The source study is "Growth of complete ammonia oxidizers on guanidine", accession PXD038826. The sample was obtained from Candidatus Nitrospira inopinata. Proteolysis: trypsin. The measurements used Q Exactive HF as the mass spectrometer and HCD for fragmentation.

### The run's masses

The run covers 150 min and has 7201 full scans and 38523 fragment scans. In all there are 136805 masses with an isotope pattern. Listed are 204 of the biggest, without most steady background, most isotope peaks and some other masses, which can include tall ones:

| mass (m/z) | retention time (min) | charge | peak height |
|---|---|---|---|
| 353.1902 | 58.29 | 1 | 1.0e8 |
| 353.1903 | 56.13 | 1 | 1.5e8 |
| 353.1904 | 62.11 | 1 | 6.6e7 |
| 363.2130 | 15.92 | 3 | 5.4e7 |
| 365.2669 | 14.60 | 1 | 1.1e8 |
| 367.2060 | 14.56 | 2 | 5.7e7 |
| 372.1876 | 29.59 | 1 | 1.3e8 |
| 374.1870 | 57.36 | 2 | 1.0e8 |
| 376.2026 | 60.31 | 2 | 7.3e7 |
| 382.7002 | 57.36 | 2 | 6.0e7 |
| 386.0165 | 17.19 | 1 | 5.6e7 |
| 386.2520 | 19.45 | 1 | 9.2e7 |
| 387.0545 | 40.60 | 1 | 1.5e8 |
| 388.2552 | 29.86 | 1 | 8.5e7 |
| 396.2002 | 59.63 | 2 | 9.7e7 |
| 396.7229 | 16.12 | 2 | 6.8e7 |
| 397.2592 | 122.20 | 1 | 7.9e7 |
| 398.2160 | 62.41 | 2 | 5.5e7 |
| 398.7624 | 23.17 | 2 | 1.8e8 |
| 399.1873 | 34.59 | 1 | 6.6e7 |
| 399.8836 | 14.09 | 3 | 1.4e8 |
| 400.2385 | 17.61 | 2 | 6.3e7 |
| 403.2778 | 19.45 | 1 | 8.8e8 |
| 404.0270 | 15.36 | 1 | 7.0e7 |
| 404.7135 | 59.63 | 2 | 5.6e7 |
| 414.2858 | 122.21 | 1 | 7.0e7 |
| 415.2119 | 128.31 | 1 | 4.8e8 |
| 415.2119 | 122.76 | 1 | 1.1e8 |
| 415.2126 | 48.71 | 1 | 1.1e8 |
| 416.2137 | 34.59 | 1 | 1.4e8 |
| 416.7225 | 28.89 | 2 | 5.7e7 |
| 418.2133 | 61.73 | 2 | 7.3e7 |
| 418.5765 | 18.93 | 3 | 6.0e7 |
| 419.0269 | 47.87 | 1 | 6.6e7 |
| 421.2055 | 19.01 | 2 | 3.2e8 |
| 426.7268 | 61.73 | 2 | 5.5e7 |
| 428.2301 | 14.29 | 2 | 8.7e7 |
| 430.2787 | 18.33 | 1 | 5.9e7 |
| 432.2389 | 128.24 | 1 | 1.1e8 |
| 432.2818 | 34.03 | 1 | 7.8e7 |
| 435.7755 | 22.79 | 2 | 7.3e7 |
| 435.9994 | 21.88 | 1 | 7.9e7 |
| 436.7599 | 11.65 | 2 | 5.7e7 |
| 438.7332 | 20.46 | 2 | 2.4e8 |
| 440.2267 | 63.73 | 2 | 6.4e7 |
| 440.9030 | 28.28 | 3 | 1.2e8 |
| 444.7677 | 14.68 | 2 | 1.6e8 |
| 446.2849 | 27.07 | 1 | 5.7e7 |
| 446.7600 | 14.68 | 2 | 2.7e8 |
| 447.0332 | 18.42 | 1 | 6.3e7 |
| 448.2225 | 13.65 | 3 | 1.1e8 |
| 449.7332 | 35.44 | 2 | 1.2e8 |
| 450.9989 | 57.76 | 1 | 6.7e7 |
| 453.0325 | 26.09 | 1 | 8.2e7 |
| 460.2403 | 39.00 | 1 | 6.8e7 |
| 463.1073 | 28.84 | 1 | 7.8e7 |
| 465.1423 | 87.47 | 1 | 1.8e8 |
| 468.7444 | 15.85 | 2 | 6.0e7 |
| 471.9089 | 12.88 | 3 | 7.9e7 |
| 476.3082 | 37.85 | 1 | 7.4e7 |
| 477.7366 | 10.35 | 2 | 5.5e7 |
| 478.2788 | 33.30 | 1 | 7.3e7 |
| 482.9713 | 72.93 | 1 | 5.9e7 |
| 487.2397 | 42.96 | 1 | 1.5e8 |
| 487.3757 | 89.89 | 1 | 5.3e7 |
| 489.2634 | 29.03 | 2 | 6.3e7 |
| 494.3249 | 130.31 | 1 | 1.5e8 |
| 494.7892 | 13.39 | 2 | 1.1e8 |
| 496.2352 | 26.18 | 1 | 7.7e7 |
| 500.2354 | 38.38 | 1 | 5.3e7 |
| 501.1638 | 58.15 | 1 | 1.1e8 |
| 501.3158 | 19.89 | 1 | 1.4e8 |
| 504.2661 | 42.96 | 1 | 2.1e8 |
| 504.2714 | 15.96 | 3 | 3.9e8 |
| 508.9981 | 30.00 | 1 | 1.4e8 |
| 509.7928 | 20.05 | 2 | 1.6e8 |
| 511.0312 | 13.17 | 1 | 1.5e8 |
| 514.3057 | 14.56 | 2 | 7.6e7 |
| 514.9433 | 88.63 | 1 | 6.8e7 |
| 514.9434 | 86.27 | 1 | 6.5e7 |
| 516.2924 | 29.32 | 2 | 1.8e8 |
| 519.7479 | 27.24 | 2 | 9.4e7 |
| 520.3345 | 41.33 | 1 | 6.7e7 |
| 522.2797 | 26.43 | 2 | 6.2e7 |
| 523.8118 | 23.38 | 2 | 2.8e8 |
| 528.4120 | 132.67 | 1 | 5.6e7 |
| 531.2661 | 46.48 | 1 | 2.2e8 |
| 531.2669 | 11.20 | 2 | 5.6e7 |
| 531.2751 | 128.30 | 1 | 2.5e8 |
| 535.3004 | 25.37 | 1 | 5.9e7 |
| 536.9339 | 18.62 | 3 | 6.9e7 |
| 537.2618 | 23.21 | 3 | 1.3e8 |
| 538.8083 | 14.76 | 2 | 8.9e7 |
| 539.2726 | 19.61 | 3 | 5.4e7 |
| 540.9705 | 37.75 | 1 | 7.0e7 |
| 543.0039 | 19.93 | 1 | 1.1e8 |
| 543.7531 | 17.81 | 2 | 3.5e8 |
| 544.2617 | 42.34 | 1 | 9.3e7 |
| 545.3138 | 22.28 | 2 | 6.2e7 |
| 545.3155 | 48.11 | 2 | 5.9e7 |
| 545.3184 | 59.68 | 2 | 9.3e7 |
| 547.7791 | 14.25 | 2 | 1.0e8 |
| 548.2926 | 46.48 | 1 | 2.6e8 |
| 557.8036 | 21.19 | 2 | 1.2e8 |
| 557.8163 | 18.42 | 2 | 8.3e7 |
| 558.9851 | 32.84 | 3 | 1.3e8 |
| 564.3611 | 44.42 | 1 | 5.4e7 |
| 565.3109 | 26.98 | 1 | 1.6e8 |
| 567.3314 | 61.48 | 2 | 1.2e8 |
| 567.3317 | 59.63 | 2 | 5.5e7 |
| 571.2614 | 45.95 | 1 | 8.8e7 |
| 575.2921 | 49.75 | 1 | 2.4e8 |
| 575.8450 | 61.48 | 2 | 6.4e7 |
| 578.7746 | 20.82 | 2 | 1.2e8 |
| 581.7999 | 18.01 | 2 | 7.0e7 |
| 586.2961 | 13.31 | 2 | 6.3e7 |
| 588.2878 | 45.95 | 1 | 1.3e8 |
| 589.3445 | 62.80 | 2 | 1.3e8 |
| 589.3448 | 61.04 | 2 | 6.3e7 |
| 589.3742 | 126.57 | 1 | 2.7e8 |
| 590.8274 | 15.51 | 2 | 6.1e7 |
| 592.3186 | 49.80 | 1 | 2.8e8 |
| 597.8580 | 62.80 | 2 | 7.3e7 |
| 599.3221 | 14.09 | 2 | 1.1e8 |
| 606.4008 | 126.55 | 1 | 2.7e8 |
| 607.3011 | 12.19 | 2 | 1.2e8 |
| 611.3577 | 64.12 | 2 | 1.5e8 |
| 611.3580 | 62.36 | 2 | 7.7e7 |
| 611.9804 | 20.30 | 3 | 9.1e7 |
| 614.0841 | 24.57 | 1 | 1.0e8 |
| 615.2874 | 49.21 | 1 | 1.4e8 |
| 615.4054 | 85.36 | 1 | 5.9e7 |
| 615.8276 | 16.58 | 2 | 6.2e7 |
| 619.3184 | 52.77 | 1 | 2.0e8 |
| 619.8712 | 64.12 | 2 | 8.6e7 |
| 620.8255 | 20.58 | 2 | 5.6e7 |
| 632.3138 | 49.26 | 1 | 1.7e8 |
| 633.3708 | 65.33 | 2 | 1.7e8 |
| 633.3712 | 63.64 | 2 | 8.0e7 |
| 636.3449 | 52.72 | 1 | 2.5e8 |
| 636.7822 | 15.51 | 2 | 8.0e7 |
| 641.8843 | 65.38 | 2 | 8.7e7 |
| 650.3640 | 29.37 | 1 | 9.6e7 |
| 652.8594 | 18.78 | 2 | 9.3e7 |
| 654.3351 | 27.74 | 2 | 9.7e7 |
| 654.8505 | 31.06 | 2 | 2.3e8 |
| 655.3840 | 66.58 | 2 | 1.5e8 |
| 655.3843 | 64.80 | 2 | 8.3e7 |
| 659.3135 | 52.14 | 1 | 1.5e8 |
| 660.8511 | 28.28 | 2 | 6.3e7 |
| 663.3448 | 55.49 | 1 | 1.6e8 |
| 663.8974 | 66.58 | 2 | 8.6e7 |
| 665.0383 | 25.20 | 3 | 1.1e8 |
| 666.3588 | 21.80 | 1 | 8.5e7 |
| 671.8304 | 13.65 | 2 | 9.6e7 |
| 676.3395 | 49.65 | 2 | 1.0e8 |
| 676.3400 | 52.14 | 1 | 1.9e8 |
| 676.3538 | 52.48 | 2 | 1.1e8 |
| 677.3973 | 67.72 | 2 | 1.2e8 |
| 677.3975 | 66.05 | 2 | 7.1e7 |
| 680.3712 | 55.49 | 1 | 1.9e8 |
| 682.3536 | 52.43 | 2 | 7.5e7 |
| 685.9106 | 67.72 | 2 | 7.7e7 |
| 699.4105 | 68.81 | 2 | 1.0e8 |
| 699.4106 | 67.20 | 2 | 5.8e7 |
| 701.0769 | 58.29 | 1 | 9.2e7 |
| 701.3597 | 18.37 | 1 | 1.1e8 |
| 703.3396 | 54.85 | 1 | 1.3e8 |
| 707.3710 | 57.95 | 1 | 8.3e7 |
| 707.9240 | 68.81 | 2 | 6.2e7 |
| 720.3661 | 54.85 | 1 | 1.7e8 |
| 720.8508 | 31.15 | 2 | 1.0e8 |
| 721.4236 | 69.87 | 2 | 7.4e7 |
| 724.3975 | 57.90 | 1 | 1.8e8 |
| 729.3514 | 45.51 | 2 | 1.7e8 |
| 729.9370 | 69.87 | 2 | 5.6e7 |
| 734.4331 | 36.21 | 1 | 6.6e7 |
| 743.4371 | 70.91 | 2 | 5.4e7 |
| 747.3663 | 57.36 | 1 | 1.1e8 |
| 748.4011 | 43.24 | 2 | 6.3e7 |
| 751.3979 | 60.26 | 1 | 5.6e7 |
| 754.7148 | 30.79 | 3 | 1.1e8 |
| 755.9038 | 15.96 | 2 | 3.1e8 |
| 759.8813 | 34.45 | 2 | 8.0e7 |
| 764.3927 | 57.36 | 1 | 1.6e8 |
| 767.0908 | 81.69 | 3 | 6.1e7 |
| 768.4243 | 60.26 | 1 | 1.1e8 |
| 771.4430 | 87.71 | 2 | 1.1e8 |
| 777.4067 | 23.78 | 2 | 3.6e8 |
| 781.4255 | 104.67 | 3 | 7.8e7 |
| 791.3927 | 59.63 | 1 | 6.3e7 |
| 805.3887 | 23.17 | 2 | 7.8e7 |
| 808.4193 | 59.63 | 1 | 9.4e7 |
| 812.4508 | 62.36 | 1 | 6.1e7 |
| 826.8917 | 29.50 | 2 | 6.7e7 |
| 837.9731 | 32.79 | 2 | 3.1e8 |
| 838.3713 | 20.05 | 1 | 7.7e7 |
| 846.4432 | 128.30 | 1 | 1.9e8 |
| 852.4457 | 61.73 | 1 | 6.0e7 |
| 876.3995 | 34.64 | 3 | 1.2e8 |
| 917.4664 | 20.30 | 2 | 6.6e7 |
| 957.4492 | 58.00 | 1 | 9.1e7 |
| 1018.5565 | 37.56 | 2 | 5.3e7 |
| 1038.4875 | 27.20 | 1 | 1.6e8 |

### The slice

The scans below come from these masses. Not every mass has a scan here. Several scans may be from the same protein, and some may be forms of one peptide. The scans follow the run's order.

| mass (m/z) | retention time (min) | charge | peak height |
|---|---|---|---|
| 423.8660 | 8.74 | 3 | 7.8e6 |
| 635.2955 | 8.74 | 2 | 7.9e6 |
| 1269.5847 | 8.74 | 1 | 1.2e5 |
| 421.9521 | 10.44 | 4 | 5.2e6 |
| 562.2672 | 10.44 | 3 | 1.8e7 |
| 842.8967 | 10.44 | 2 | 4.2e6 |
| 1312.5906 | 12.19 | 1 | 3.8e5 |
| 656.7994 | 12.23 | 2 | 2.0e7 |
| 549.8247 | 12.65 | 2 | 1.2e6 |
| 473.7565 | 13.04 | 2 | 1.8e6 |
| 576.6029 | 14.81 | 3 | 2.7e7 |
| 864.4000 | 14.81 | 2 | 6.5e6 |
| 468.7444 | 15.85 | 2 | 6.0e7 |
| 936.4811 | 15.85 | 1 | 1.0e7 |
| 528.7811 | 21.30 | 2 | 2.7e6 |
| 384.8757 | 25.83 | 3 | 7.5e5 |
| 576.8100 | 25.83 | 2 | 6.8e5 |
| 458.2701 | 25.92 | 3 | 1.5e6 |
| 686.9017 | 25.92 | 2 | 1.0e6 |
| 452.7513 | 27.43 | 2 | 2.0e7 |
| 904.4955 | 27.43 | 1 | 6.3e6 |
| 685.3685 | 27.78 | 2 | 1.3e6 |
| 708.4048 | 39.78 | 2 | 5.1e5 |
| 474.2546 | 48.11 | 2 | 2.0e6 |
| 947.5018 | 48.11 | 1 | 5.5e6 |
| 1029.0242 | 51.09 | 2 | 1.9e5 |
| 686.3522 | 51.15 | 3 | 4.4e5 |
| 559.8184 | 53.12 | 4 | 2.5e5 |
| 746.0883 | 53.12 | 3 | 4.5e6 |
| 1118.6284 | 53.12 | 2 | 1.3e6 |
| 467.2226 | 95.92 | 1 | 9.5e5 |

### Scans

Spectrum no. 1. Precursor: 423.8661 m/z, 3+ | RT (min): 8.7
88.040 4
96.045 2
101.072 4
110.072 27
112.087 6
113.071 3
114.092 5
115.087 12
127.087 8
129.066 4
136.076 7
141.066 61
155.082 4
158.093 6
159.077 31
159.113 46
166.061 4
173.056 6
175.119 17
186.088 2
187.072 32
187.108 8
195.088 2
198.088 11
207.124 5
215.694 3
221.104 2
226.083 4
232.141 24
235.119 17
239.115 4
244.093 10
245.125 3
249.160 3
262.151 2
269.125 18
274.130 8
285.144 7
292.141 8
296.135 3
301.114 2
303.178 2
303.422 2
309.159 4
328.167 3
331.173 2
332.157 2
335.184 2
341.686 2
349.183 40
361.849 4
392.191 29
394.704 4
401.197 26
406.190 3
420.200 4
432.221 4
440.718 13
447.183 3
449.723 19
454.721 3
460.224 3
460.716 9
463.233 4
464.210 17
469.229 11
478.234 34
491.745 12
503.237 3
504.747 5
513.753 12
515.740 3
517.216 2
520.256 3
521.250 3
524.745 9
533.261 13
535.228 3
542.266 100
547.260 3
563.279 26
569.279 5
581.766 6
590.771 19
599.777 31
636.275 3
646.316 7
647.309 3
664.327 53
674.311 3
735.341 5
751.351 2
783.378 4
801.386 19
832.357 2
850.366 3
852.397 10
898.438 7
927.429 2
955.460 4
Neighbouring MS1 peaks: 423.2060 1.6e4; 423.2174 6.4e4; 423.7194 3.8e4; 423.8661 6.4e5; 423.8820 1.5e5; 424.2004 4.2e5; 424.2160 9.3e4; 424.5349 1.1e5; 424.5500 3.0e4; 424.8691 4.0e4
Fragment annotation:
y1 +R	175.119
y2 +S	262.151
y3 +S	349.183
y4 +D	464.210
y5 +V	563.279
y6 +T	664.327
y7 +H	801.386
y7++	401.197
y8 +P	898.438
y8++	449.723
y9 +G	955.460
y9++	478.234
y10++ +A	513.753
y11++ +G	542.266
y12++ +D	599.777
b2 +AD	187.072
b3 +G	244.093
y1-NH3	158.093
y2-NH3	245.125
y3-H2O	331.173
y3-NH3	332.157
y4-NH3	447.183
y6-H2O	646.316
y7-H2O	783.378
y7-H2O++	392.191
y8-H2O++	440.718
y9-H2O++	469.229
y10-H2O++	504.747
y11-H2O++	533.261
y12-H2O++	590.771
b3-H2O	226.083
a2	159.077
int. GA-CO	101.072
int. GP-CO	127.087
int. GA	129.066
int. GP	155.082
int. DG	173.056
int. GAG	186.088
int. PH-CO	207.124
int. HT-H2O	221.104
int. PH	235.119
int. HT	239.115
int. GPH	292.141
int. DGAG	301.114
imm D	88.040
imm H	110.072
imm R-NH3	112.087
Sequence: ADGAGPHTVDSSR
Match confidence: near certain

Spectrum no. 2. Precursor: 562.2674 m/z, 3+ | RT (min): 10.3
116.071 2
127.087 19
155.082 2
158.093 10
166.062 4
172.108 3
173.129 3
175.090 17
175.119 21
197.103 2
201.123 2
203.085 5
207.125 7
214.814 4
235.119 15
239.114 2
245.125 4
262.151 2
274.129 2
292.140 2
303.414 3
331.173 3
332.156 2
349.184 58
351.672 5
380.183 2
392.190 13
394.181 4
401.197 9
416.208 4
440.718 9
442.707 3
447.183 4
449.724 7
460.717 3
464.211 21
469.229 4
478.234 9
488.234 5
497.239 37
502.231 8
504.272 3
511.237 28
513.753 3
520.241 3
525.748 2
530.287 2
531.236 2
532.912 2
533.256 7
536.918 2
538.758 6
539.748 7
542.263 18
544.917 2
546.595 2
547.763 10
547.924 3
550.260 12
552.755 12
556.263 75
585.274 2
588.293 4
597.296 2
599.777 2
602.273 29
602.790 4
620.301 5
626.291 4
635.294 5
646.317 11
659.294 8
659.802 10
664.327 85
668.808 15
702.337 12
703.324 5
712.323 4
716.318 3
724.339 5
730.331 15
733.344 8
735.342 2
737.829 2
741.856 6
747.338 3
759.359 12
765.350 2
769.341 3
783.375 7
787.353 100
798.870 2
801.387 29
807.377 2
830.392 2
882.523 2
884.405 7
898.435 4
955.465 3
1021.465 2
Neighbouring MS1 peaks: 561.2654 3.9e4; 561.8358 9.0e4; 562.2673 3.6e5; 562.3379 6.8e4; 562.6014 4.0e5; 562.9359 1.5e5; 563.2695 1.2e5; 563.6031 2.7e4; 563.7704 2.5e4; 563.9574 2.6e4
Against scan 1, this peptide measures about 415.20 Da heavier. Recurring here: scan 1's y7++, y8, y8++, y9, y9++, y10++, y11++ and y12++. Shifted by that mass: that scan's b2 to 602.273 (b6 here), b3 to 659.294 (b7 here).
Fragment annotation:
y1 +R	175.119
y2 +S	262.151
y3 +S	349.184
y4 +D	464.211
y6 +TV	664.327
y7 +H	801.387
y7++	401.197
y8 +P	898.435
y8++	449.724
y9 +G	955.465
y9++	478.234
y10++ +A	513.753
y11++ +G	542.263
y12++ +D	599.777
y13++ +A	635.294
y15++ +GR	741.856
y16++ +M	807.377
b2 +AM	203.085
b4 +GR	416.208
b6 +AD	602.273
b7 +G	659.294
b8 +A	730.331
b9 +G	787.353
b9++	394.181
b10 +P	884.405
b10++	442.707
b11 +H	1021.465
b11++	511.237
b14++ +TVD	668.808
b15++ +S	712.323
y1-NH3	158.093
y2-NH3	245.125
y3-H2O	331.173
y3-NH3	332.156
y4-NH3	447.183
y6-H2O	646.317
y7-H2O	783.375
y7-H2O++	392.190
y8-H2O++	440.718
y11-H2O++	533.256
y13-H2O++	626.291
y15-NH3++	733.344
y16-NH3++	798.870
b5-H2O++	235.119
b9-H2O	769.341
b11-H2O++	502.231
b12-H2O++	552.755
b14-H2O++	659.802
b15-H2O++	703.324
a2	175.090
a8	702.337
a9	759.359
prec-H2O+++	556.263
int. GP-CO	127.087
int. GP	155.082
int. TV-CO	173.129
int. TV	201.123
int. HT	239.114
int. GPH	292.140
int. PHTVD	550.260
Sequence: AMGRADGAGPHTVDSSR
Match confidence: near certain

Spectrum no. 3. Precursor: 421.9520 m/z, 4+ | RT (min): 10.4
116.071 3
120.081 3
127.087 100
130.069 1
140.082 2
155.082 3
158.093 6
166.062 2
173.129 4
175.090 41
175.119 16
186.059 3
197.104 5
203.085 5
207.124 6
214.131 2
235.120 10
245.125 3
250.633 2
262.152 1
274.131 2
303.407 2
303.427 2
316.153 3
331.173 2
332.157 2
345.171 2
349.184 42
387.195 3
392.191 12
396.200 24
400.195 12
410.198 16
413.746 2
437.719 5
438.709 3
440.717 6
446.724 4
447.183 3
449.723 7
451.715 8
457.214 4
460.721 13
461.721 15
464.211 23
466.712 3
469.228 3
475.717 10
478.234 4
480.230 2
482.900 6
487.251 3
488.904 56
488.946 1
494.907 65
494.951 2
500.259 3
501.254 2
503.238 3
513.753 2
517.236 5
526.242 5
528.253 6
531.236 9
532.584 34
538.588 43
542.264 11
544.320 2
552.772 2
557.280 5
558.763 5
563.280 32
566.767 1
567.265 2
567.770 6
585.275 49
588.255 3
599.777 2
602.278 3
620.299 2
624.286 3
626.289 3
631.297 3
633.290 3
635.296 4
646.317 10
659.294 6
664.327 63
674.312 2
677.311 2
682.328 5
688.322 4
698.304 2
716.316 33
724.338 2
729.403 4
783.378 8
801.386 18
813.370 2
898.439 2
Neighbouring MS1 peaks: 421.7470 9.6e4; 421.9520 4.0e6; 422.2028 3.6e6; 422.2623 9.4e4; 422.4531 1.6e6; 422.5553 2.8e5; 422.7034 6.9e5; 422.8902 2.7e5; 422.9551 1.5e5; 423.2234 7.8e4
The same neutral mass as scan 2, in a different charge state and at about the same time. Recurring here: that scan's y7, y8, y8++, y9++, y10++, y11++, y12++ and y13++.
Fragment annotation:
y1 +R	175.119
y2 +S	262.152
y3 +S	349.184
y4 +D	464.211
y5 +V	563.280
y6 +T	664.327
y7 +H	801.386
y8 +P	898.439
y8++	449.723
y9++ +G	478.234
y10++ +A	513.753
y11++ +G	542.264
y12++ +D	599.777
y13++ +A	635.296
y15+++ +GR	494.907
y16+++ +M	538.588
b2 +AM	203.085
b5 +GRA	487.251
b6 +D	602.278
b7 +G	659.294
y1-NH3	158.093
y2-NH3	245.125
y3-H2O	331.173
y3-NH3	332.157
y4-NH3	447.183
y6-H2O	646.317
y7-H2O	783.378
y7-H2O++	392.191
y8-H2O++	440.717
y13-H2O++	626.289
b5-H2O++	235.120
a2	175.090
a7	631.297
int. GP-CO	127.087
int. GP	155.082
int. GR	214.131
int. TVD	316.153
int. MGR	345.171
int. GRAD	400.195
Sequence: AMGRADGAGPHTVDSSR
Match confidence: near certain

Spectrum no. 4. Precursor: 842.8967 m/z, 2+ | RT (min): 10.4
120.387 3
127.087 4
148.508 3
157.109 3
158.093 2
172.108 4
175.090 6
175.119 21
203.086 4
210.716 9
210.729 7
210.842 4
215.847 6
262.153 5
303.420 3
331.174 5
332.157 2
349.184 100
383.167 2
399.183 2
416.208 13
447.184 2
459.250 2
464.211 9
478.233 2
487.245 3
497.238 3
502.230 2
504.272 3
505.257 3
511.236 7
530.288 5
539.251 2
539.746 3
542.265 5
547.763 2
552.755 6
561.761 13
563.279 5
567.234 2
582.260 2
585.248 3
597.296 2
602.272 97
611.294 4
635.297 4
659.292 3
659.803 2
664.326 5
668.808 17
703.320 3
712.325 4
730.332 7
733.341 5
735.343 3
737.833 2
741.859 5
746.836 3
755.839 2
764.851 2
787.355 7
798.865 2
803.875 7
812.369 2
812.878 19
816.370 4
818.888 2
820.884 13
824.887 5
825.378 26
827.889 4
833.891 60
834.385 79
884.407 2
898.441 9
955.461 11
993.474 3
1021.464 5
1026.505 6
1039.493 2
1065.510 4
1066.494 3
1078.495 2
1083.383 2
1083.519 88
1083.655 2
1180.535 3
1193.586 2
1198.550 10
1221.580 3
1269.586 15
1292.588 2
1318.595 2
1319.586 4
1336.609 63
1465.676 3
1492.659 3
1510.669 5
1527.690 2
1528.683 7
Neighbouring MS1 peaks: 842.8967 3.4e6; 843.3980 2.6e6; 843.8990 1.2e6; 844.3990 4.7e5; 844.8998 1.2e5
The same neutral mass as scan 3, in a different charge state and at about the same time. Shared peaks include scan 3's y3, y4, y5, y6, y8, y9++, y11++ and y13++.
Fragment annotation:
y1 +R	175.119
y2 +S	262.153
y3 +S	349.184
y4 +D	464.211
y5 +V	563.279
y6 +T	664.326
y8 +PH	898.441
y9 +G	955.461
y9++	478.233
y10 +A	1026.505
y11 +G	1083.519
y11++	542.265
y12 +D	1198.550
y13 +A	1269.586
y13++	635.297
y15++ +GR	741.859
b2 +AM	203.086
b4 +GR	416.208
b5 +A	487.245
b6 +D	602.272
b7 +G	659.292
b8 +A	730.332
b9 +G	787.355
b10 +P	884.407
b11 +H	1021.464
b11++	511.236
b12++ +T	561.761
b13 +V	1221.580
b13++	611.294
b14 +D	1336.609
b14++	668.808
b15++ +S	712.325
b16 +S	1510.669
b16++	755.839
y1-H2O	157.109
y1-NH3	158.093
y3-H2O	331.174
y3-NH3	332.157
y4-NH3	447.184
y11-H2O	1065.510
y11-NH3	1066.494
y12-H2O	1180.535
y15-NH3	1465.676
y15-NH3++	733.341
y16-NH3++	798.865
b4-NH3	399.183
b6-NH3	585.248
b11-H2O++	502.230
b12-H2O++	552.755
b14-H2O	1318.595
b14-NH3	1319.586
b14-H2O++	659.803
b15-H2O++	703.320
b16-H2O	1492.659
b16-H2O++	746.836
a2	175.090
a5	459.250
a11	993.474
a13	1193.586
prec-H2O++	833.891
prec-NH3++	834.385
Sequence: AMGRADGAGPHTVDSSR
Match confidence: near certain

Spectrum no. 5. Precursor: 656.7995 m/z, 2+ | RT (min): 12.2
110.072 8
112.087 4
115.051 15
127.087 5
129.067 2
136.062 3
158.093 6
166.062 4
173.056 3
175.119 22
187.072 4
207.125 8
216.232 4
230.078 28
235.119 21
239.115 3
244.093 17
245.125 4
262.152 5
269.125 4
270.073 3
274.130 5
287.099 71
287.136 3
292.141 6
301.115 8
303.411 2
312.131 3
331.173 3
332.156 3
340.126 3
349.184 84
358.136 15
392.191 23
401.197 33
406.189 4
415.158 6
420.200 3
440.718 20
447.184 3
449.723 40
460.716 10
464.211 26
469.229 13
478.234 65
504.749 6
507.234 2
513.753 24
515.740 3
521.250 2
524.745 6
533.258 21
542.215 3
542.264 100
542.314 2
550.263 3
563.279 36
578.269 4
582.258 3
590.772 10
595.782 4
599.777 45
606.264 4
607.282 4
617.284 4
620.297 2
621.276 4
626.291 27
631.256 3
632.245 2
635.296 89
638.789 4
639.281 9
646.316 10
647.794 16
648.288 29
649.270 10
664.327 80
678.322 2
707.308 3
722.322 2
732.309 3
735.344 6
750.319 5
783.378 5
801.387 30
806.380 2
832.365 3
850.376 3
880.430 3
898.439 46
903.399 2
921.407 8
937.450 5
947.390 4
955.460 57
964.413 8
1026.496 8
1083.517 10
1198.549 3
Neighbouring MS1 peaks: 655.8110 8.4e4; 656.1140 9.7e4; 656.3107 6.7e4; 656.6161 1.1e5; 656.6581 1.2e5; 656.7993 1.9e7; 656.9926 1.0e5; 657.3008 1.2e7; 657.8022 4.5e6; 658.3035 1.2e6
Compared with scan 1, this peptide measures about 43.01 Da heavier. Shared peaks include scan 1's y7++, y8, y8++, y9, y9++, y10++, y11++ and y12++. Moved by the same mass: that scan's b2 to 230.078, b3 to 287.099.
Fragment annotation:
y1 +R	175.119
y2 +S	262.152
y3 +S	349.184
y4 +D	464.211
y5 +V	563.279
y6 +T	664.327
y7 +H	801.387
y7++	401.197
y8 +P	898.439
y8++	449.723
y9 +G	955.460
y9++	478.234
y10 +A	1026.496
y10++	513.753
y11 +G	1083.517
y11++	542.264
y12 +D	1198.549
y12++	599.777
b1 +[Carbamyl]-A	115.051
b2 +D	230.078
b3 +G	287.099
b4 +A	358.136
b5 +G	415.158
b7 +PH	649.270
b8 +T	750.319
b10 +VD	964.413
y1-NH3	158.093
y2-NH3	245.125
y3-H2O	331.173
y3-NH3	332.156
y4-NH3	447.184
y6-H2O	646.316
y7-H2O	783.378
y7-H2O++	392.191
y8-H2O	880.430
y8-H2O++	440.718
y9-H2O	937.450
y9-H2O++	469.229
y10-H2O++	504.749
y11-H2O++	533.258
y12-H2O++	590.772
b4-H2O	340.126
b7-H2O	631.256
b8-H2O	732.309
a7	621.276
a8	722.322
prec-H2O++	647.794
prec-NH3++	648.288
int. GA	129.067
int. DG	173.056
int. PH-CO	207.125
int. PH	235.119
int. HT	239.115
int. DGA	244.093
int. GPH	292.141
int. DGAG	301.115
int. PHTVD	550.263
imm H	110.072
imm R-NH3	112.087
Sequence: [Carbamyl]-ADGAGPHTVDSSR
Match confidence: very likely

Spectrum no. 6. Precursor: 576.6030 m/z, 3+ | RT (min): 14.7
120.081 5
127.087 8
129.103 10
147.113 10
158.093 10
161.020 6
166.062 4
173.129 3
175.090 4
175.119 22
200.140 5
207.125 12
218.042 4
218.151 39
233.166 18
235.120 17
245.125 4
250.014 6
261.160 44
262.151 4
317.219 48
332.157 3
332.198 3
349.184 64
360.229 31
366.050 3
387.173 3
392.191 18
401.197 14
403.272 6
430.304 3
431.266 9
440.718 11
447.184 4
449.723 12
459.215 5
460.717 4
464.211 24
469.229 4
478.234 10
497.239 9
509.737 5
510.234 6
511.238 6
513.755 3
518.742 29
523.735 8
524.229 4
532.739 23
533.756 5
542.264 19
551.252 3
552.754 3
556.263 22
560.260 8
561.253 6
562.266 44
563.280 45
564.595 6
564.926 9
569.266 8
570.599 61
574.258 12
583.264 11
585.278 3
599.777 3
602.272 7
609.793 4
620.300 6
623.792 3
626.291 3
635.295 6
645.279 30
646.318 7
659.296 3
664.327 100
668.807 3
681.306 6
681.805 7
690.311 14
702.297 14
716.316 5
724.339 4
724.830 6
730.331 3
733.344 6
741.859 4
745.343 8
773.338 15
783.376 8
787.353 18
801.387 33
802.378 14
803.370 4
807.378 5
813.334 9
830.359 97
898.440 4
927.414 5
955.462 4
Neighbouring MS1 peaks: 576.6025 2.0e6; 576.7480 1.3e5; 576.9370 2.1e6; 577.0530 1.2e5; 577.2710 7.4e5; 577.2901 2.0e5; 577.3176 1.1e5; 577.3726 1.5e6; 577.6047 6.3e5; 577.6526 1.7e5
Relative to scan 2, this peptide measures about 43.01 Da heavier. Recurring here: scan 2's y9, y9++, y10++, y11++, y12++, y13++, y15++ and y16++. Shifted by that mass: scan 2's b4 to 459.215, b6 to 645.279, b7 to 702.297, b8 to 773.338, b9 to 830.359.
Fragment annotation:
y1 +R	175.119
y2 +S	262.151
y3 +S	349.184
y4 +D	464.211
y5 +V	563.280
y6 +T	664.327
y7 +H	801.387
y7++	401.197
y8 +P	898.440
y8++	449.723
y9 +G	955.462
y9++	478.234
y10++ +A	513.755
y11++ +G	542.264
y12++ +D	599.777
y13++ +A	635.295
y15++ +GR	741.859
y16++ +M	807.378
b4	459.215
b6 +AD	645.279
b7 +G	702.297
b8 +A	773.338
b8++	387.173
b9 +G	830.359
b10 +P	927.414
b11++ +H	532.739
b12++ +T	583.264
b14++ +VD	690.311
y1-NH3	158.093
y2-NH3	245.125
y3-NH3	332.157
y4-NH3	447.184
y6-H2O	646.318
y7-H2O	783.376
y7-H2O++	392.191
y8-H2O++	440.718
y9-H2O++	469.229
y13-H2O++	626.291
y15-NH3++	733.344
b9-NH3	813.334
b11-H2O++	523.735
b11-NH3++	524.229
b12-H2O++	574.258
b13-H2O++	623.792
b14-H2O++	681.306
a8	745.343
prec-H2O+++	570.599
int. PH-CO	207.125
int. PH	235.120
b14-H2O++ isotope	681.805
Sequence: [Carbamyl]-AMGRADGAGPHTVDSSR
Match confidence: very likely

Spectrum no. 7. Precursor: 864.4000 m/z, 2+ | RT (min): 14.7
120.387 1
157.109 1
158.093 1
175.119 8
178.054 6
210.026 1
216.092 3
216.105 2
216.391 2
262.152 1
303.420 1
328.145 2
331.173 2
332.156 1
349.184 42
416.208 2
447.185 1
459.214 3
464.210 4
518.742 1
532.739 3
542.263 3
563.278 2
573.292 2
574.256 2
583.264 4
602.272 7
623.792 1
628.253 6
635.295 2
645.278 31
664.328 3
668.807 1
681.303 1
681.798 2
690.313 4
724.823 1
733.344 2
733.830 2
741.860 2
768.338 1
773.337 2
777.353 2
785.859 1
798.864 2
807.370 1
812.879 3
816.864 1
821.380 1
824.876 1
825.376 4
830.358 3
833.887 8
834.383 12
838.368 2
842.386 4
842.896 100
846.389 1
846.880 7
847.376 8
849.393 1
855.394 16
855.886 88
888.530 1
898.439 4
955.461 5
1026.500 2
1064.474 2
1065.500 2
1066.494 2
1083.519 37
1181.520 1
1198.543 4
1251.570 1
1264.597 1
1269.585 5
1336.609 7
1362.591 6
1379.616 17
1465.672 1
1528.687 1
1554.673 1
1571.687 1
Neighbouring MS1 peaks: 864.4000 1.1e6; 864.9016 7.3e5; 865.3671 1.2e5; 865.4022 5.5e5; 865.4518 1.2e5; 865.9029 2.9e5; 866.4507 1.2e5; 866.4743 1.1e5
Same neutral mass as scan 6, in a different charge state and at about the same time. Recurring here: scan 6's y5, y6, y8, y9, y11++, y13++, y15++ and y16++.
Fragment annotation:
y1 +R	175.119
y2 +S	262.152
y3 +S	349.184
y4 +D	464.210
y5 +V	563.278
y6 +T	664.328
y8 +PH	898.439
y9 +G	955.461
y10 +A	1026.500
y11 +G	1083.519
y11++	542.263
y12 +D	1198.543
y13 +A	1269.585
y13++	635.295
y15++ +GR	741.860
y16++ +M	807.370
b4	459.214
b6 +AD	645.278
b8 +GA	773.337
b9 +G	830.358
b11 +PH	1064.474
b11++	532.739
b12++ +T	583.264
b13 +V	1264.597
b14 +D	1379.616
b14++	690.313
b15++ +S	733.830
y1-H2O	157.109
y1-NH3	158.093
y3-H2O	331.173
y3-NH3	332.156
y4-NH3	447.185
y11-H2O	1065.500
y11-NH3	1066.494
y12-NH3	1181.520
y13-H2O	1251.570
y15-NH3	1465.672
y15-NH3++	733.344
y16-NH3++	798.864
b6-NH3	628.253
b12-H2O++	574.256
b13-H2O++	623.792
b14-NH3	1362.591
b14-H2O++	681.303
b14-NH3++	681.798
b15-H2O++	724.823
b16-H2O++	768.338
prec-H2O++	855.394
prec-NH3++	855.886
int. MGRA	416.208
Sequence: [Carbamyl]-AMGRADGAGPHTVDSSR
Match confidence: likely

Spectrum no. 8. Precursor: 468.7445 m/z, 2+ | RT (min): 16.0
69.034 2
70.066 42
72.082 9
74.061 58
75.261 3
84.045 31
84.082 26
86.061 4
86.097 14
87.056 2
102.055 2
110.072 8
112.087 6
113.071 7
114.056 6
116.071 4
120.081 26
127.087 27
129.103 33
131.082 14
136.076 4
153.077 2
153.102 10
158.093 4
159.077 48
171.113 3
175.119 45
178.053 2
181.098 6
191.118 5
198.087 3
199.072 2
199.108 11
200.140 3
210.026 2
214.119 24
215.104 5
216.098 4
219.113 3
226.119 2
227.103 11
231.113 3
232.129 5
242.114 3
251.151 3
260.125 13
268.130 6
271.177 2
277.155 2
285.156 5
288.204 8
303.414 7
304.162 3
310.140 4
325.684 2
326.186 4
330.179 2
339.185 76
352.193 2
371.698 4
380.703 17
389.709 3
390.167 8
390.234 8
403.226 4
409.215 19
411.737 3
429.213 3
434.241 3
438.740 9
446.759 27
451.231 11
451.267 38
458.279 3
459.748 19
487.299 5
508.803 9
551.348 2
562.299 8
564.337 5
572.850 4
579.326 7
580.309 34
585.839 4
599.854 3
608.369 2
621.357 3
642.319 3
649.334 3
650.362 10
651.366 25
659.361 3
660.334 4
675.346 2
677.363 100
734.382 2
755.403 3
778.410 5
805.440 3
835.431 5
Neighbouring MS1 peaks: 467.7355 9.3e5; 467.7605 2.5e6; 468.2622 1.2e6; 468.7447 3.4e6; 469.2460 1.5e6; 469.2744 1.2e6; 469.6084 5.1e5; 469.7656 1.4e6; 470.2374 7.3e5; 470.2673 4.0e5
Fragment annotation:
y1 +R	175.119
y2 +I	288.204
y3 +Y	451.267
y4 +E	580.309
y5 +P	677.363
y5++	339.185
y6 +T	778.410
y6++	389.709
y7 +G	835.431
b2 +TG	159.077
b3 +T	260.125
y1-NH3	158.093
y2-NH3	271.177
y3-NH3	434.241
y4-H2O	562.299
y5-NH3	660.334
y5-H2O++	330.179
y6-H2O++	380.703
y7-H2O++	409.215
b3-H2O	242.114
a1	74.061
a2	131.082
a3	232.129
int. TP-CO	171.113
int. TP-H2O	181.098
int. TP	199.108
int. PE	227.103
int. YI	277.155
int. PEY	390.167
imm P	70.066
imm E-H2O	84.045
imm L/I	86.097
imm E	102.055
imm R-NH3	112.087
imm Y	136.076
Sequence: TGTPEYIR
Match confidence: near certain

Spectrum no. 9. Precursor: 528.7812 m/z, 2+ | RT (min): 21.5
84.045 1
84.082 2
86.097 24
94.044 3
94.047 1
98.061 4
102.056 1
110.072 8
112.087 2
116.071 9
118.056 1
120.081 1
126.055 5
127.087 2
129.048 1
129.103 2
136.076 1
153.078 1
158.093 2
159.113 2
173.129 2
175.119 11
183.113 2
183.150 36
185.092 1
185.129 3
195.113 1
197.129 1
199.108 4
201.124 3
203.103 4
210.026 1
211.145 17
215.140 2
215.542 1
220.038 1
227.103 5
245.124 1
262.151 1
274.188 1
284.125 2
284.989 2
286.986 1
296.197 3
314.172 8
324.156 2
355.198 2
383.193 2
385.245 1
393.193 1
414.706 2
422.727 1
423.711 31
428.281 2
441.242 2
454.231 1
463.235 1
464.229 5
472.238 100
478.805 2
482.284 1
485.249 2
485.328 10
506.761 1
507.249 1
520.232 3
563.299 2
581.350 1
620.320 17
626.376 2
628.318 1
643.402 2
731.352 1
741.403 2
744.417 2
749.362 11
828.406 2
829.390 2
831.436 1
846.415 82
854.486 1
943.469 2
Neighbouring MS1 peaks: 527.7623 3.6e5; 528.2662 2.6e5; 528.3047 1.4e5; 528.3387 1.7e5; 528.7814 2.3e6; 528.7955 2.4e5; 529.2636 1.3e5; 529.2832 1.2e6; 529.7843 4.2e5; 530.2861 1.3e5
Fragment annotation:
y1 +R	175.119
y2 +S	262.151
y3 +M	393.193
y4 +A	464.229
y5 +V	563.299
y6 +G	620.320
y7 +E	749.362
y8 +P	846.415
y8++	423.711
y9 +P	943.469
y9++	472.238
b2 +LP	211.145
y1-NH3	158.093
y2-NH3	245.124
y7-H2O	731.352
y8-H2O	828.406
y8-NH3	829.390
y8-H2O++	414.706
y9-H2O++	463.235
a2	183.150
int. PP	195.113
int. PE-CO	199.108
int. PE	227.103
int. PEG	284.125
int. PPE	324.156
int. PEGV	383.193
int. PEGVA	454.231
imm E-H2O	84.045
imm L/I	86.097
imm E	102.056
imm R-NH3	112.087
Sequence: LPPEGVAMSR
Match confidence: near certain

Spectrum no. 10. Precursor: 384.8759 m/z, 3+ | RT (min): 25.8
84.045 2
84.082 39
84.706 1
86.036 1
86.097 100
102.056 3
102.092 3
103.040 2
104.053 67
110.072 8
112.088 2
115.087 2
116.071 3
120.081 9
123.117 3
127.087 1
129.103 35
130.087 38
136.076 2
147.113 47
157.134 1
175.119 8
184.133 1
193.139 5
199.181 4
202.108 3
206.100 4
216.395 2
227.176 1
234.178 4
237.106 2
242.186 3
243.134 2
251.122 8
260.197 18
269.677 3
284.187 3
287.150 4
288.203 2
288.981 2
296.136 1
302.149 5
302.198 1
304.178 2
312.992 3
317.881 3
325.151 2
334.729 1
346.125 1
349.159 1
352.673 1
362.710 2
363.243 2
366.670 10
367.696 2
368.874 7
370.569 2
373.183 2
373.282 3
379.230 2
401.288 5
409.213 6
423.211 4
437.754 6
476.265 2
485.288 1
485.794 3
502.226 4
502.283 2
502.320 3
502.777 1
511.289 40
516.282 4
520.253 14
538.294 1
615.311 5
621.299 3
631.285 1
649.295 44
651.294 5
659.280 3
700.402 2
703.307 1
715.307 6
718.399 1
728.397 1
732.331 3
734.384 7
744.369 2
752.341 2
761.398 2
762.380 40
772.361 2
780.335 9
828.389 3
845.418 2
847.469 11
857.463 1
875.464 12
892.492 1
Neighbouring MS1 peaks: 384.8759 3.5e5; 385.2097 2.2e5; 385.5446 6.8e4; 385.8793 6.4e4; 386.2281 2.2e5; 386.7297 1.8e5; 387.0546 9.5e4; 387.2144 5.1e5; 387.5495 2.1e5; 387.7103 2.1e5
Fragment annotation:
y1 +K	147.113
y2 +I	260.197
y3 +I	373.282
y4 +E	502.320
y6 +TD	718.399
y7++ +R	437.754
y8++ +F	511.289
b5	651.294
b6 +E	780.335
y1-H2O	129.103
y1-NH3	130.087
y2-H2O	242.186
y8-H2O++	502.283
y8-NH3++	502.777
a2	251.122
a6	752.341
int. II-CO	199.181
int. II	227.176
int. EI	243.134
int. FR	304.178
int. TDE	346.125
int. RTD	373.183
int. RTDE	502.226
int. FRTD	520.253
imm E-H2O	84.045
imm K-NH3	84.082
imm L/I	86.097
imm E	102.056
imm M	104.053
imm R-NH3	112.088
imm F	120.081
Sequence: MFRTDEIIK
Match confidence: near certain

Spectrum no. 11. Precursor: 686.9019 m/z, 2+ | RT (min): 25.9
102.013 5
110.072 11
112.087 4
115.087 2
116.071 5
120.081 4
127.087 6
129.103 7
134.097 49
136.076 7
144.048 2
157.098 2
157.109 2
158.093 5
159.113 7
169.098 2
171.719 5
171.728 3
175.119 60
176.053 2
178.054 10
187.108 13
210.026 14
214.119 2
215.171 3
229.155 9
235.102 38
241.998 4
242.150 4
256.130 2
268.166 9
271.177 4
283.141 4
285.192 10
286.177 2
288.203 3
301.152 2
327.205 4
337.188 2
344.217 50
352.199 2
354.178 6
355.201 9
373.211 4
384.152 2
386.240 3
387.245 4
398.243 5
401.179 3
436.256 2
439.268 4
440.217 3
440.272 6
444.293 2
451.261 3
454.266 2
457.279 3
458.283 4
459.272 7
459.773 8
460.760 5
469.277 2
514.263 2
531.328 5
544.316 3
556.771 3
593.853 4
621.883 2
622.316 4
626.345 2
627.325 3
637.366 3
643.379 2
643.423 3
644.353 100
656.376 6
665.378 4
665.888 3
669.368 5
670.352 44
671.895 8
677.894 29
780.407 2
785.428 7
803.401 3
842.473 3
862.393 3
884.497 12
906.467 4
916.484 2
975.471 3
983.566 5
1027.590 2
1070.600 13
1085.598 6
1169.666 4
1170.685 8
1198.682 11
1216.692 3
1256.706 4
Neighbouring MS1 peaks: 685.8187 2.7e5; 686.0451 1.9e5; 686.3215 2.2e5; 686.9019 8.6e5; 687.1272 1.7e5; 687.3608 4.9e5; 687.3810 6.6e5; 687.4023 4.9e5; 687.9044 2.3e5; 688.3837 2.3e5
Fragment annotation:
y1 +R	175.119
y2 +L	288.203
y4 +GV	444.293
y5 +S	531.328
y6++ +R	344.217
y8++ +VD	451.261
y10++ +SV	544.316
y11++ +V	593.853
y12++ +S	637.366
b2 +VS	187.108
b3 +V	286.177
b4 +S	373.211
b8	842.473
b11 +SGV	1085.598
b12 +L	1198.682
y1-H2O	157.109
y1-NH3	158.093
y2-NH3	271.177
y7-NH3	785.428
y8-NH3	884.497
y9-NH3	983.566
y10-NH3	1070.600
y11-NH3	1169.666
y12-NH3	1256.706
b2-H2O	169.098
b3-H2O	268.166
b4-H2O	355.201
b5-H2O	454.266
a2	159.113
a12	1170.685
prec-H2O++	677.894
imm R-NH3	112.087
Sequence: VSVSVVDRSGVLR
Match confidence: near certain

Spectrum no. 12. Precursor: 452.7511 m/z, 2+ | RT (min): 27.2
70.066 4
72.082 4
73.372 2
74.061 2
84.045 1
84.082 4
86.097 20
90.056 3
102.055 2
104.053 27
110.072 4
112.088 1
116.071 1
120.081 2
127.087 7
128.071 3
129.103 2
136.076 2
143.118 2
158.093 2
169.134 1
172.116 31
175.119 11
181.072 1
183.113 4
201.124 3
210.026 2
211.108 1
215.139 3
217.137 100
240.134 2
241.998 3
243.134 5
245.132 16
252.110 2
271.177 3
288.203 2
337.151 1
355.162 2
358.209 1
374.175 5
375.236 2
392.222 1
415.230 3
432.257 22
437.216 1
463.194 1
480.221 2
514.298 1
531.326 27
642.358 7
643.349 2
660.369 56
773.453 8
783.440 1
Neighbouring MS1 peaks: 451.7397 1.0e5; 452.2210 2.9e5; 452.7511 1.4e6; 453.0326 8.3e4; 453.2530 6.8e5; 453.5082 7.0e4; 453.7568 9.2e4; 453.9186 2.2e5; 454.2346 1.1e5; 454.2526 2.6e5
Fragment annotation:
y1 +R	175.119
y2 +L	288.203
y3 +S	375.236
y4 +G	432.257
y5 +V	531.326
y6 +E	660.369
y7 +I	773.453
b2 +MI	245.132
b3 +E	374.175
y1-NH3	158.093
y2-NH3	271.177
y3-NH3	358.209
y4-NH3	415.230
y5-NH3	514.298
y6-H2O	642.358
y6-NH3	643.349
a2	217.137
int. SL-H2O	183.113
int. SL	201.124
int. IE-CO	215.139
int. IE	243.134
imm V	72.082
imm E-H2O	84.045
imm L/I	86.097
imm E	102.055
imm M	104.053
imm R-NH3	112.088
Sequence: MIEVGSLR
Match confidence: near certain

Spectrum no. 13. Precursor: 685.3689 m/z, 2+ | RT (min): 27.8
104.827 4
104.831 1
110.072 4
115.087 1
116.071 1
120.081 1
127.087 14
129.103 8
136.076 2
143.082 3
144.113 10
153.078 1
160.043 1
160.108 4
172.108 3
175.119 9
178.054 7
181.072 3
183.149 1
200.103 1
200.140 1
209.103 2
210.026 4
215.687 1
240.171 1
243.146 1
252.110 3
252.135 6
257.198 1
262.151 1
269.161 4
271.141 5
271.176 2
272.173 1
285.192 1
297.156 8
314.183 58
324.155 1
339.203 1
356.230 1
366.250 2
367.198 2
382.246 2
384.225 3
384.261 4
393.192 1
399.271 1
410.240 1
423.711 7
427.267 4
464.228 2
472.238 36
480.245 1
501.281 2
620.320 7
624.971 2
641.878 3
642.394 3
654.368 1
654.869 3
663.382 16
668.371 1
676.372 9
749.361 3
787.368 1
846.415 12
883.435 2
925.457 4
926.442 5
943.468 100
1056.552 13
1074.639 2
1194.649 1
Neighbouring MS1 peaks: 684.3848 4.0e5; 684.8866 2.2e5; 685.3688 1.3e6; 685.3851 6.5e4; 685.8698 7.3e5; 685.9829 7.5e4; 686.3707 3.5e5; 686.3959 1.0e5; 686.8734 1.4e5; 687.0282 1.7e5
Relative to scan 9, the neutral mass is about 313.18 Da heavier. Shared peaks include that scan's y3, y4, y6, y7, y8, y8++, y9 and y9++.
Fragment annotation:
y1 +R	175.119
y2 +S	262.151
y3 +M	393.192
y4 +A	464.228
y6 +GV	620.320
y7 +E	749.361
y8 +P	846.415
y8++	423.711
y9 +P	943.468
y9++	472.238
y10 +L	1056.552
b2 +AA	143.082
b3 +K[Carbamyl]	314.183
b4 +L	427.267
y9-H2O	925.457
y9-NH3	926.442
b3-NH3	297.156
b4-NH3	410.240
b7-NH3++	367.198
a2	115.087
a4	399.271
int. AK[Carbamyl]	243.146
int. K[Carbamyl]L-CO	257.198
int. K[Carbamyl]L	285.192
int. PPE	324.155
int. AK[Carbamyl]L	356.230
int. K[Carbamyl]LP	382.246
int. PPEGV	480.245
Sequence: AAK[Carbamyl]LPPEGVAMSR
Match confidence: very likely

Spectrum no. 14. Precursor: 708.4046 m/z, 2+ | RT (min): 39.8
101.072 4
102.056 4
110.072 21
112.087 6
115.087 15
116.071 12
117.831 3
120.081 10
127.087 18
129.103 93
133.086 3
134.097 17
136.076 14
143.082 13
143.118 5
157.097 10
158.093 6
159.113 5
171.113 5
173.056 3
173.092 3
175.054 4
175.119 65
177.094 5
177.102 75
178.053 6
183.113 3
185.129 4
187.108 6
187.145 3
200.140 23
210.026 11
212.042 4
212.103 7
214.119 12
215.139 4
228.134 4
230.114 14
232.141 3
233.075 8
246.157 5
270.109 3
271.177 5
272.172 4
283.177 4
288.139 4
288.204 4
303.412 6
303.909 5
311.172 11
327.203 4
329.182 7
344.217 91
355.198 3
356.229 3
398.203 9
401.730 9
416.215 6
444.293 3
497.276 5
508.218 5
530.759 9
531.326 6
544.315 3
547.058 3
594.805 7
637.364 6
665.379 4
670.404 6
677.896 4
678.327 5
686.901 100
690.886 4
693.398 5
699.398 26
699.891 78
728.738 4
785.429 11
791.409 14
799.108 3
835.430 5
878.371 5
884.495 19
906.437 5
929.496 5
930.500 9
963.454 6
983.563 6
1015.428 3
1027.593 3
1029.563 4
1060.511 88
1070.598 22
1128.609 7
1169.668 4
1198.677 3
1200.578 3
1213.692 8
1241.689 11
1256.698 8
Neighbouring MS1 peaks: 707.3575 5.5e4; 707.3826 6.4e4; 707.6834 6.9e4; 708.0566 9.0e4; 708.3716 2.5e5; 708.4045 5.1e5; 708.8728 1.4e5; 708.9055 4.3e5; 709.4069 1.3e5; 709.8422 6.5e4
Compared with scan 11, this peptide measures about 43.01 Da heavier. The peaks in common include that scan's y1, y2, y4, y5, y6++, y10++ and y12++. Moved by the same mass: scan 11's b2 to 230.114, b3 to 329.182, b4 to 416.215, b11 to 1128.609, b12 to 1241.689.
Fragment annotation:
y1 +R	175.119
y2 +L	288.204
y4 +GV	444.293
y5 +S	531.326
y6++ +R	344.217
y7++ +D	401.730
y10++ +SVV	544.315
y12++ +SV	637.364
b1 +[Carbamyl]-V	143.082
b2 +S	230.114
b3 +V	329.182
b4 +S	416.215
b11	1128.609
b12 +L	1241.689
y1-NH3	158.093
y2-NH3	271.177
y6-NH3	670.404
y7-NH3	785.429
y8-NH3	884.495
y9-NH3	983.563
y10-NH3	1070.598
y11-NH3	1169.668
y12-NH3	1256.698
b2-H2O	212.103
b3-H2O	311.172
b4-H2O	398.203
b5-H2O	497.276
a1	115.087
a12	1213.692
prec-H2O++	699.398
prec-NH3++	699.891
imm R-NH3	112.087
Sequence: [Carbamyl]-VSVSVVDRSGVLR
Match confidence: very likely

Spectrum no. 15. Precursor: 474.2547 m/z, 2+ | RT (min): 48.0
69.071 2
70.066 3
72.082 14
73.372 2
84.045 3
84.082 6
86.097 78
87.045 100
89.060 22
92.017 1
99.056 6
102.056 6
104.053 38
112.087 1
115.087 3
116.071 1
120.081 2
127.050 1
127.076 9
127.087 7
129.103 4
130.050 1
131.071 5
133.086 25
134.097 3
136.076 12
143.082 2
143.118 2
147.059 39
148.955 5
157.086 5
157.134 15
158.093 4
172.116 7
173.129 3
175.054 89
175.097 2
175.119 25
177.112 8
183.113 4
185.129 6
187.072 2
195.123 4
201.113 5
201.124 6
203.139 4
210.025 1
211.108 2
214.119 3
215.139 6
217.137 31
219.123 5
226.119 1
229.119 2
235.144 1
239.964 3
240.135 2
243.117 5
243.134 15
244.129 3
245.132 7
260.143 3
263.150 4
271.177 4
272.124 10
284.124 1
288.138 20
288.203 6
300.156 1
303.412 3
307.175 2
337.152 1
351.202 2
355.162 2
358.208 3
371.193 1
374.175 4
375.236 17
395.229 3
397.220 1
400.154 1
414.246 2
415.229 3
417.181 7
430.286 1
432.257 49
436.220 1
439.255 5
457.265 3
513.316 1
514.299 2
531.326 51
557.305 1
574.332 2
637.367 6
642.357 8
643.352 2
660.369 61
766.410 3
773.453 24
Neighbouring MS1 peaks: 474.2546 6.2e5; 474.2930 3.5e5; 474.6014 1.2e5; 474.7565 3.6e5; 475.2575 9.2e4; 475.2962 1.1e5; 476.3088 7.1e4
Against scan 12, the neutral mass is about 43.01 Da heavier. The peaks in common include scan 12's y1, y2, y3, y4, y5, y6 and y7. Shifted by that mass: scan 12's b2 to 288.138, b3 to 417.181.
Fragment annotation:
y1 +R	175.119
y2 +L	288.203
y3 +S	375.236
y4 +G	432.257
y5 +V	531.326
y6 +E	660.369
y7 +I	773.453
b1 +[Carbamyl]-M	175.054
b2 +I	288.138
b3 +E	417.181
y1-NH3	158.093
y2-NH3	271.177
y3-NH3	358.208
y4-H2O	414.246
y4-NH3	415.229
y5-H2O	513.316
y5-NH3	514.299
y6-H2O	642.357
a1	147.059
a2	260.143
int. SL-CO	173.129
int. SL-H2O	183.113
int. SL	201.124
int. EV-H2O	211.108
int. IE-CO	215.139
int. VGS-H2O	226.119
int. EV	229.119
int. IE	243.134
int. VGS	244.129
imm V	72.082
imm E-H2O	84.045
imm L/I	86.097
imm E	102.056
imm M	104.053
imm R-NH3	112.087
Sequence: [Carbamyl]-MIEVGSLR
Match confidence: very likely

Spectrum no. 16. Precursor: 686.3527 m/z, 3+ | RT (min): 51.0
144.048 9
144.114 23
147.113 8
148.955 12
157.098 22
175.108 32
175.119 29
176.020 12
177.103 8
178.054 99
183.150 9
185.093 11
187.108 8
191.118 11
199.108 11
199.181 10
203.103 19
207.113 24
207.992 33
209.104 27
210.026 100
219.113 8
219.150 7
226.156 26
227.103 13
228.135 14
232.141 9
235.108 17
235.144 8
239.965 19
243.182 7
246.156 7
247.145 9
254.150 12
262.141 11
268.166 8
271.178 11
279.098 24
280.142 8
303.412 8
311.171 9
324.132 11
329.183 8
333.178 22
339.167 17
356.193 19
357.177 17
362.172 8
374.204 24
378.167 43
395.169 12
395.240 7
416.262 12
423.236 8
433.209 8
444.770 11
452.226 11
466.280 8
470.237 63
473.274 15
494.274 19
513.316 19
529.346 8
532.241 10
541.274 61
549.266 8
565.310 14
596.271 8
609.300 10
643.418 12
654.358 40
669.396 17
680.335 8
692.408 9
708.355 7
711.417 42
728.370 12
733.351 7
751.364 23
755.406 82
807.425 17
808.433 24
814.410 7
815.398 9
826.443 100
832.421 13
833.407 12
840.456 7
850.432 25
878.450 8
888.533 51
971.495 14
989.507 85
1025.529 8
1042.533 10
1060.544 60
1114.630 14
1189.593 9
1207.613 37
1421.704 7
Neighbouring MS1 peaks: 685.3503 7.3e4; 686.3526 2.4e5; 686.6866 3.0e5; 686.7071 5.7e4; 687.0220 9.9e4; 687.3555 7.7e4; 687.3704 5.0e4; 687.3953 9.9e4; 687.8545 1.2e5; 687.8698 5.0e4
Fragment annotation:
y1 +K	147.113
y2 +D	262.141
y3 +A	333.178
y4 +H	470.237
y5 +A	541.274
y6 +L	654.358
y7 +T	755.406
y8 +A	826.443
y9 +Y	989.507
y10 +A	1060.544
y11 +F	1207.613
y13 +DV	1421.704
b2 +TT	203.103
b3 +K[Carbamyl]	374.204
b4 +V	473.274
b6 +YD	751.364
b7 +V	850.432
y4-H2O	452.226
y8-H2O	808.433
y9-H2O	971.495
y10-H2O	1042.533
y11-H2O	1189.593
b2-H2O	185.093
b3-H2O	356.193
b3-NH3	357.177
b4-H2O++	228.135
b6-H2O	733.351
b7-H2O	832.421
b7-NH3	833.407
a2	175.108
int. FA-CO	191.118
int. AY-CO	207.113
int. AH	209.104
int. FA	219.113
int. VF-CO	219.150
int. AY	235.108
int. K[Carbamyl]V-CO	243.182
int. VF	247.145
int. K[Carbamyl]V	271.178
int. YD	279.098
int. AHA	280.142
int. HAD	324.132
int. DVF	362.172
int. VYD	378.167
int. AHAD	395.169
int. TLAH	423.236
int. DVFA	433.209
int. K[Carbamyl]VYD	549.266
Sequence: TTK[Carbamyl]VYDVFAYATLAHADK
Match confidence: very likely

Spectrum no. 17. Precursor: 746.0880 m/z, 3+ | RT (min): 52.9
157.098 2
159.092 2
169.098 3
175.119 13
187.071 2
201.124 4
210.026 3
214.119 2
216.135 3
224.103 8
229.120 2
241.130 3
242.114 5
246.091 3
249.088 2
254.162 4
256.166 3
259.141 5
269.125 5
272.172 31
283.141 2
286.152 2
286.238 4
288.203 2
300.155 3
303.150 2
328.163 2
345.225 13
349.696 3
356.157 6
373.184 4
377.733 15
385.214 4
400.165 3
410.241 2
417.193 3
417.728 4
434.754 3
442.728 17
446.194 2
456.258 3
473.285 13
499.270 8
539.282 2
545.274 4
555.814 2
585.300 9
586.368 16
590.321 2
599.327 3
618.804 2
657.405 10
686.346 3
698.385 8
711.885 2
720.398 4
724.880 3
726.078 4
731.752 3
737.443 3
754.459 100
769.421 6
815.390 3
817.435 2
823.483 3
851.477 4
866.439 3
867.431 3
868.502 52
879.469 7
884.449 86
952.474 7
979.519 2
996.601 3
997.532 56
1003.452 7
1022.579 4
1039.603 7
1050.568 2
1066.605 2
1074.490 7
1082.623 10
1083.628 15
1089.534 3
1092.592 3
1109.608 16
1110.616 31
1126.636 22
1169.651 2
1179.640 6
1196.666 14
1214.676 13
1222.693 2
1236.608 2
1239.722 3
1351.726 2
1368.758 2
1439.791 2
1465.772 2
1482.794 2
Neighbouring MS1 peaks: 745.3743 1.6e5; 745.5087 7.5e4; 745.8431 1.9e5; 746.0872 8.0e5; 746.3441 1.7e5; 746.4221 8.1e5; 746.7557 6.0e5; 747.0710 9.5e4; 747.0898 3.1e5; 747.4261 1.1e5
Fragment annotation:
y1 +R	175.119
y2 +L	288.203
y3 +G	345.225
y4 +Q	473.285
y5 +L	586.368
y6 +A	657.405
y7 +P	754.459
y7++	377.733
y8 +N	868.502
y8++	434.754
y9 +K[Carbamyl]	1039.603
y10 +S	1126.636
y11 +I	1239.722
b2 +RP	254.162
b4 +TT	456.258
b5 +E	585.300
b6 +L	698.385
b6++	349.696
b7 +A	769.421
b7++	385.214
b8 +D	884.449
b8++	442.728
b9 +L	997.532
b9++	499.270
b10 +I	1110.616
b10++	555.814
b11++ +S	599.327
b12 +K[Carbamyl]	1368.758
b13 +N	1482.794
y8-NH3	851.477
y9-NH3	1022.579
y10-NH3	1109.608
y11-NH3	1222.693
b8-H2O	866.439
b8-NH3	867.431
b9-H2O	979.519
b11-H2O	1179.640
b11-H2O++	590.321
b12-NH3	1351.726
b13-NH3	1465.772
b15-NH3++	817.435
a10	1082.623
int. PA	169.098
int. AD	187.071
int. IS	201.124
int. DL	229.120
int. SK[Carbamyl]-H2O	241.130
int. SK[Carbamyl]	259.141
int. NPA	283.141
int. K[Carbamyl]N	286.152
int. PTT	300.155
int. SK[Carbamyl]N	373.184
int. PALQ	410.241
Sequence: RPTTELADLISK[Carbamyl]NPALQGLR
Match confidence: very likely

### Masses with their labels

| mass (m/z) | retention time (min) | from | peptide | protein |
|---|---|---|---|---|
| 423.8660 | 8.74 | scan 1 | ADGAGPHTVDSSR | Heme-binding protein (A0A0S4KT87) |
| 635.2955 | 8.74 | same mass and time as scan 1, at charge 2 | ADGAGPHTVDSSR | Heme-binding protein (A0A0S4KT87) |
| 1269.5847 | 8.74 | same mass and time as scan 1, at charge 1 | ADGAGPHTVDSSR | Heme-binding protein (A0A0S4KT87) |
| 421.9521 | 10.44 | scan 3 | AMGRADGAGPHTVDSSR | Heme-binding protein (A0A0S4KT87) |
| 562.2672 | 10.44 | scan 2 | AMGRADGAGPHTVDSSR | Heme-binding protein (A0A0S4KT87) |
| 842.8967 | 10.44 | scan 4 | AMGRADGAGPHTVDSSR | Heme-binding protein (A0A0S4KT87) |
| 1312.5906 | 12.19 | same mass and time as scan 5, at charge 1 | [Carbamyl]-ADGAGPHTVDSSR | Heme-binding protein (A0A0S4KT87) |
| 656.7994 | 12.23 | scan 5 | [Carbamyl]-ADGAGPHTVDSSR | Heme-binding protein (A0A0S4KT87) |
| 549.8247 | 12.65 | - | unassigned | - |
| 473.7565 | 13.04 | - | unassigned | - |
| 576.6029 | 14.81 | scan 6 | [Carbamyl]-AMGRADGAGPHTVDSSR | Heme-binding protein (A0A0S4KT87) |
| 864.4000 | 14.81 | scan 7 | [Carbamyl]-AMGRADGAGPHTVDSSR (uncertain) | Heme-binding protein (A0A0S4KT87), if the peptide is right |
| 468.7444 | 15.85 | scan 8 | TGTPEYIR | amoA |
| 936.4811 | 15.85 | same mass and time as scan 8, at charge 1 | TGTPEYIR | amoA |
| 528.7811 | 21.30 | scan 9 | LPPEGVAMSR | amoA |
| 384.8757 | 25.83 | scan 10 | MFRTDEIIK | amoA |
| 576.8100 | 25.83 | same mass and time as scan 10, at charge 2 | MFRTDEIIK | amoA |
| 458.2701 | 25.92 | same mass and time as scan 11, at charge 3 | VSVSVVDRSGVLR | Heme-binding protein (A0A0S4KT87) |
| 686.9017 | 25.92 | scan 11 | VSVSVVDRSGVLR | Heme-binding protein (A0A0S4KT87) |
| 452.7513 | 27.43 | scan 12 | MIEVGSLR | amoA |
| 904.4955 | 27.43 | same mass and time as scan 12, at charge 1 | MIEVGSLR | amoA |
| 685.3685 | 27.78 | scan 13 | AAK[Carbamyl]LPPEGVAMSR | amoA |
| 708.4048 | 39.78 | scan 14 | [Carbamyl]-VSVSVVDRSGVLR | Heme-binding protein (A0A0S4KT87) |
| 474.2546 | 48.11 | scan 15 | [Carbamyl]-MIEVGSLR | amoA |
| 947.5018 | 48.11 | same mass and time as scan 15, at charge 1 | [Carbamyl]-MIEVGSLR | amoA |
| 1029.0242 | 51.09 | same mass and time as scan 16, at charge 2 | TTK[Carbamyl]VYDVFAYATLAHADK | amoA |
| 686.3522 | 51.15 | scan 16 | TTK[Carbamyl]VYDVFAYATLAHADK | amoA |
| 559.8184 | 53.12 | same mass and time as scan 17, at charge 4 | RPTTELADLISK[Carbamyl]NPALQGLR | Heme-binding protein (A0A0S4KT87) |
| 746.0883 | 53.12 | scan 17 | RPTTELADLISK[Carbamyl]NPALQGLR | Heme-binding protein (A0A0S4KT87) |
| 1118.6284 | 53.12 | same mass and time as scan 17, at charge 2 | RPTTELADLISK[Carbamyl]NPALQGLR | Heme-binding protein (A0A0S4KT87) |
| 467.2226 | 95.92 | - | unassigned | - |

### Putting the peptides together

- Scans 1, 2, 3, 4, 5, 6, 11, 14 and 17: 4 peptides of Heme-binding protein (NITINOP_2709, A0A0S4KT87, Candidatus Nitrospira). These scans cover residues 73-102 and 113-132 of its 189 residues. Scan 7 may belong here too.
- Scans 8, 9, 10, 12, 13, 15 and 16: 6 peptides of Ammonia monooxygenase, subunit A (amoA, A0A0S4KUL9, Candidatus Nitrospira). These scans cover residues 1-22, 195-210 and 256-273 of its 281 residues.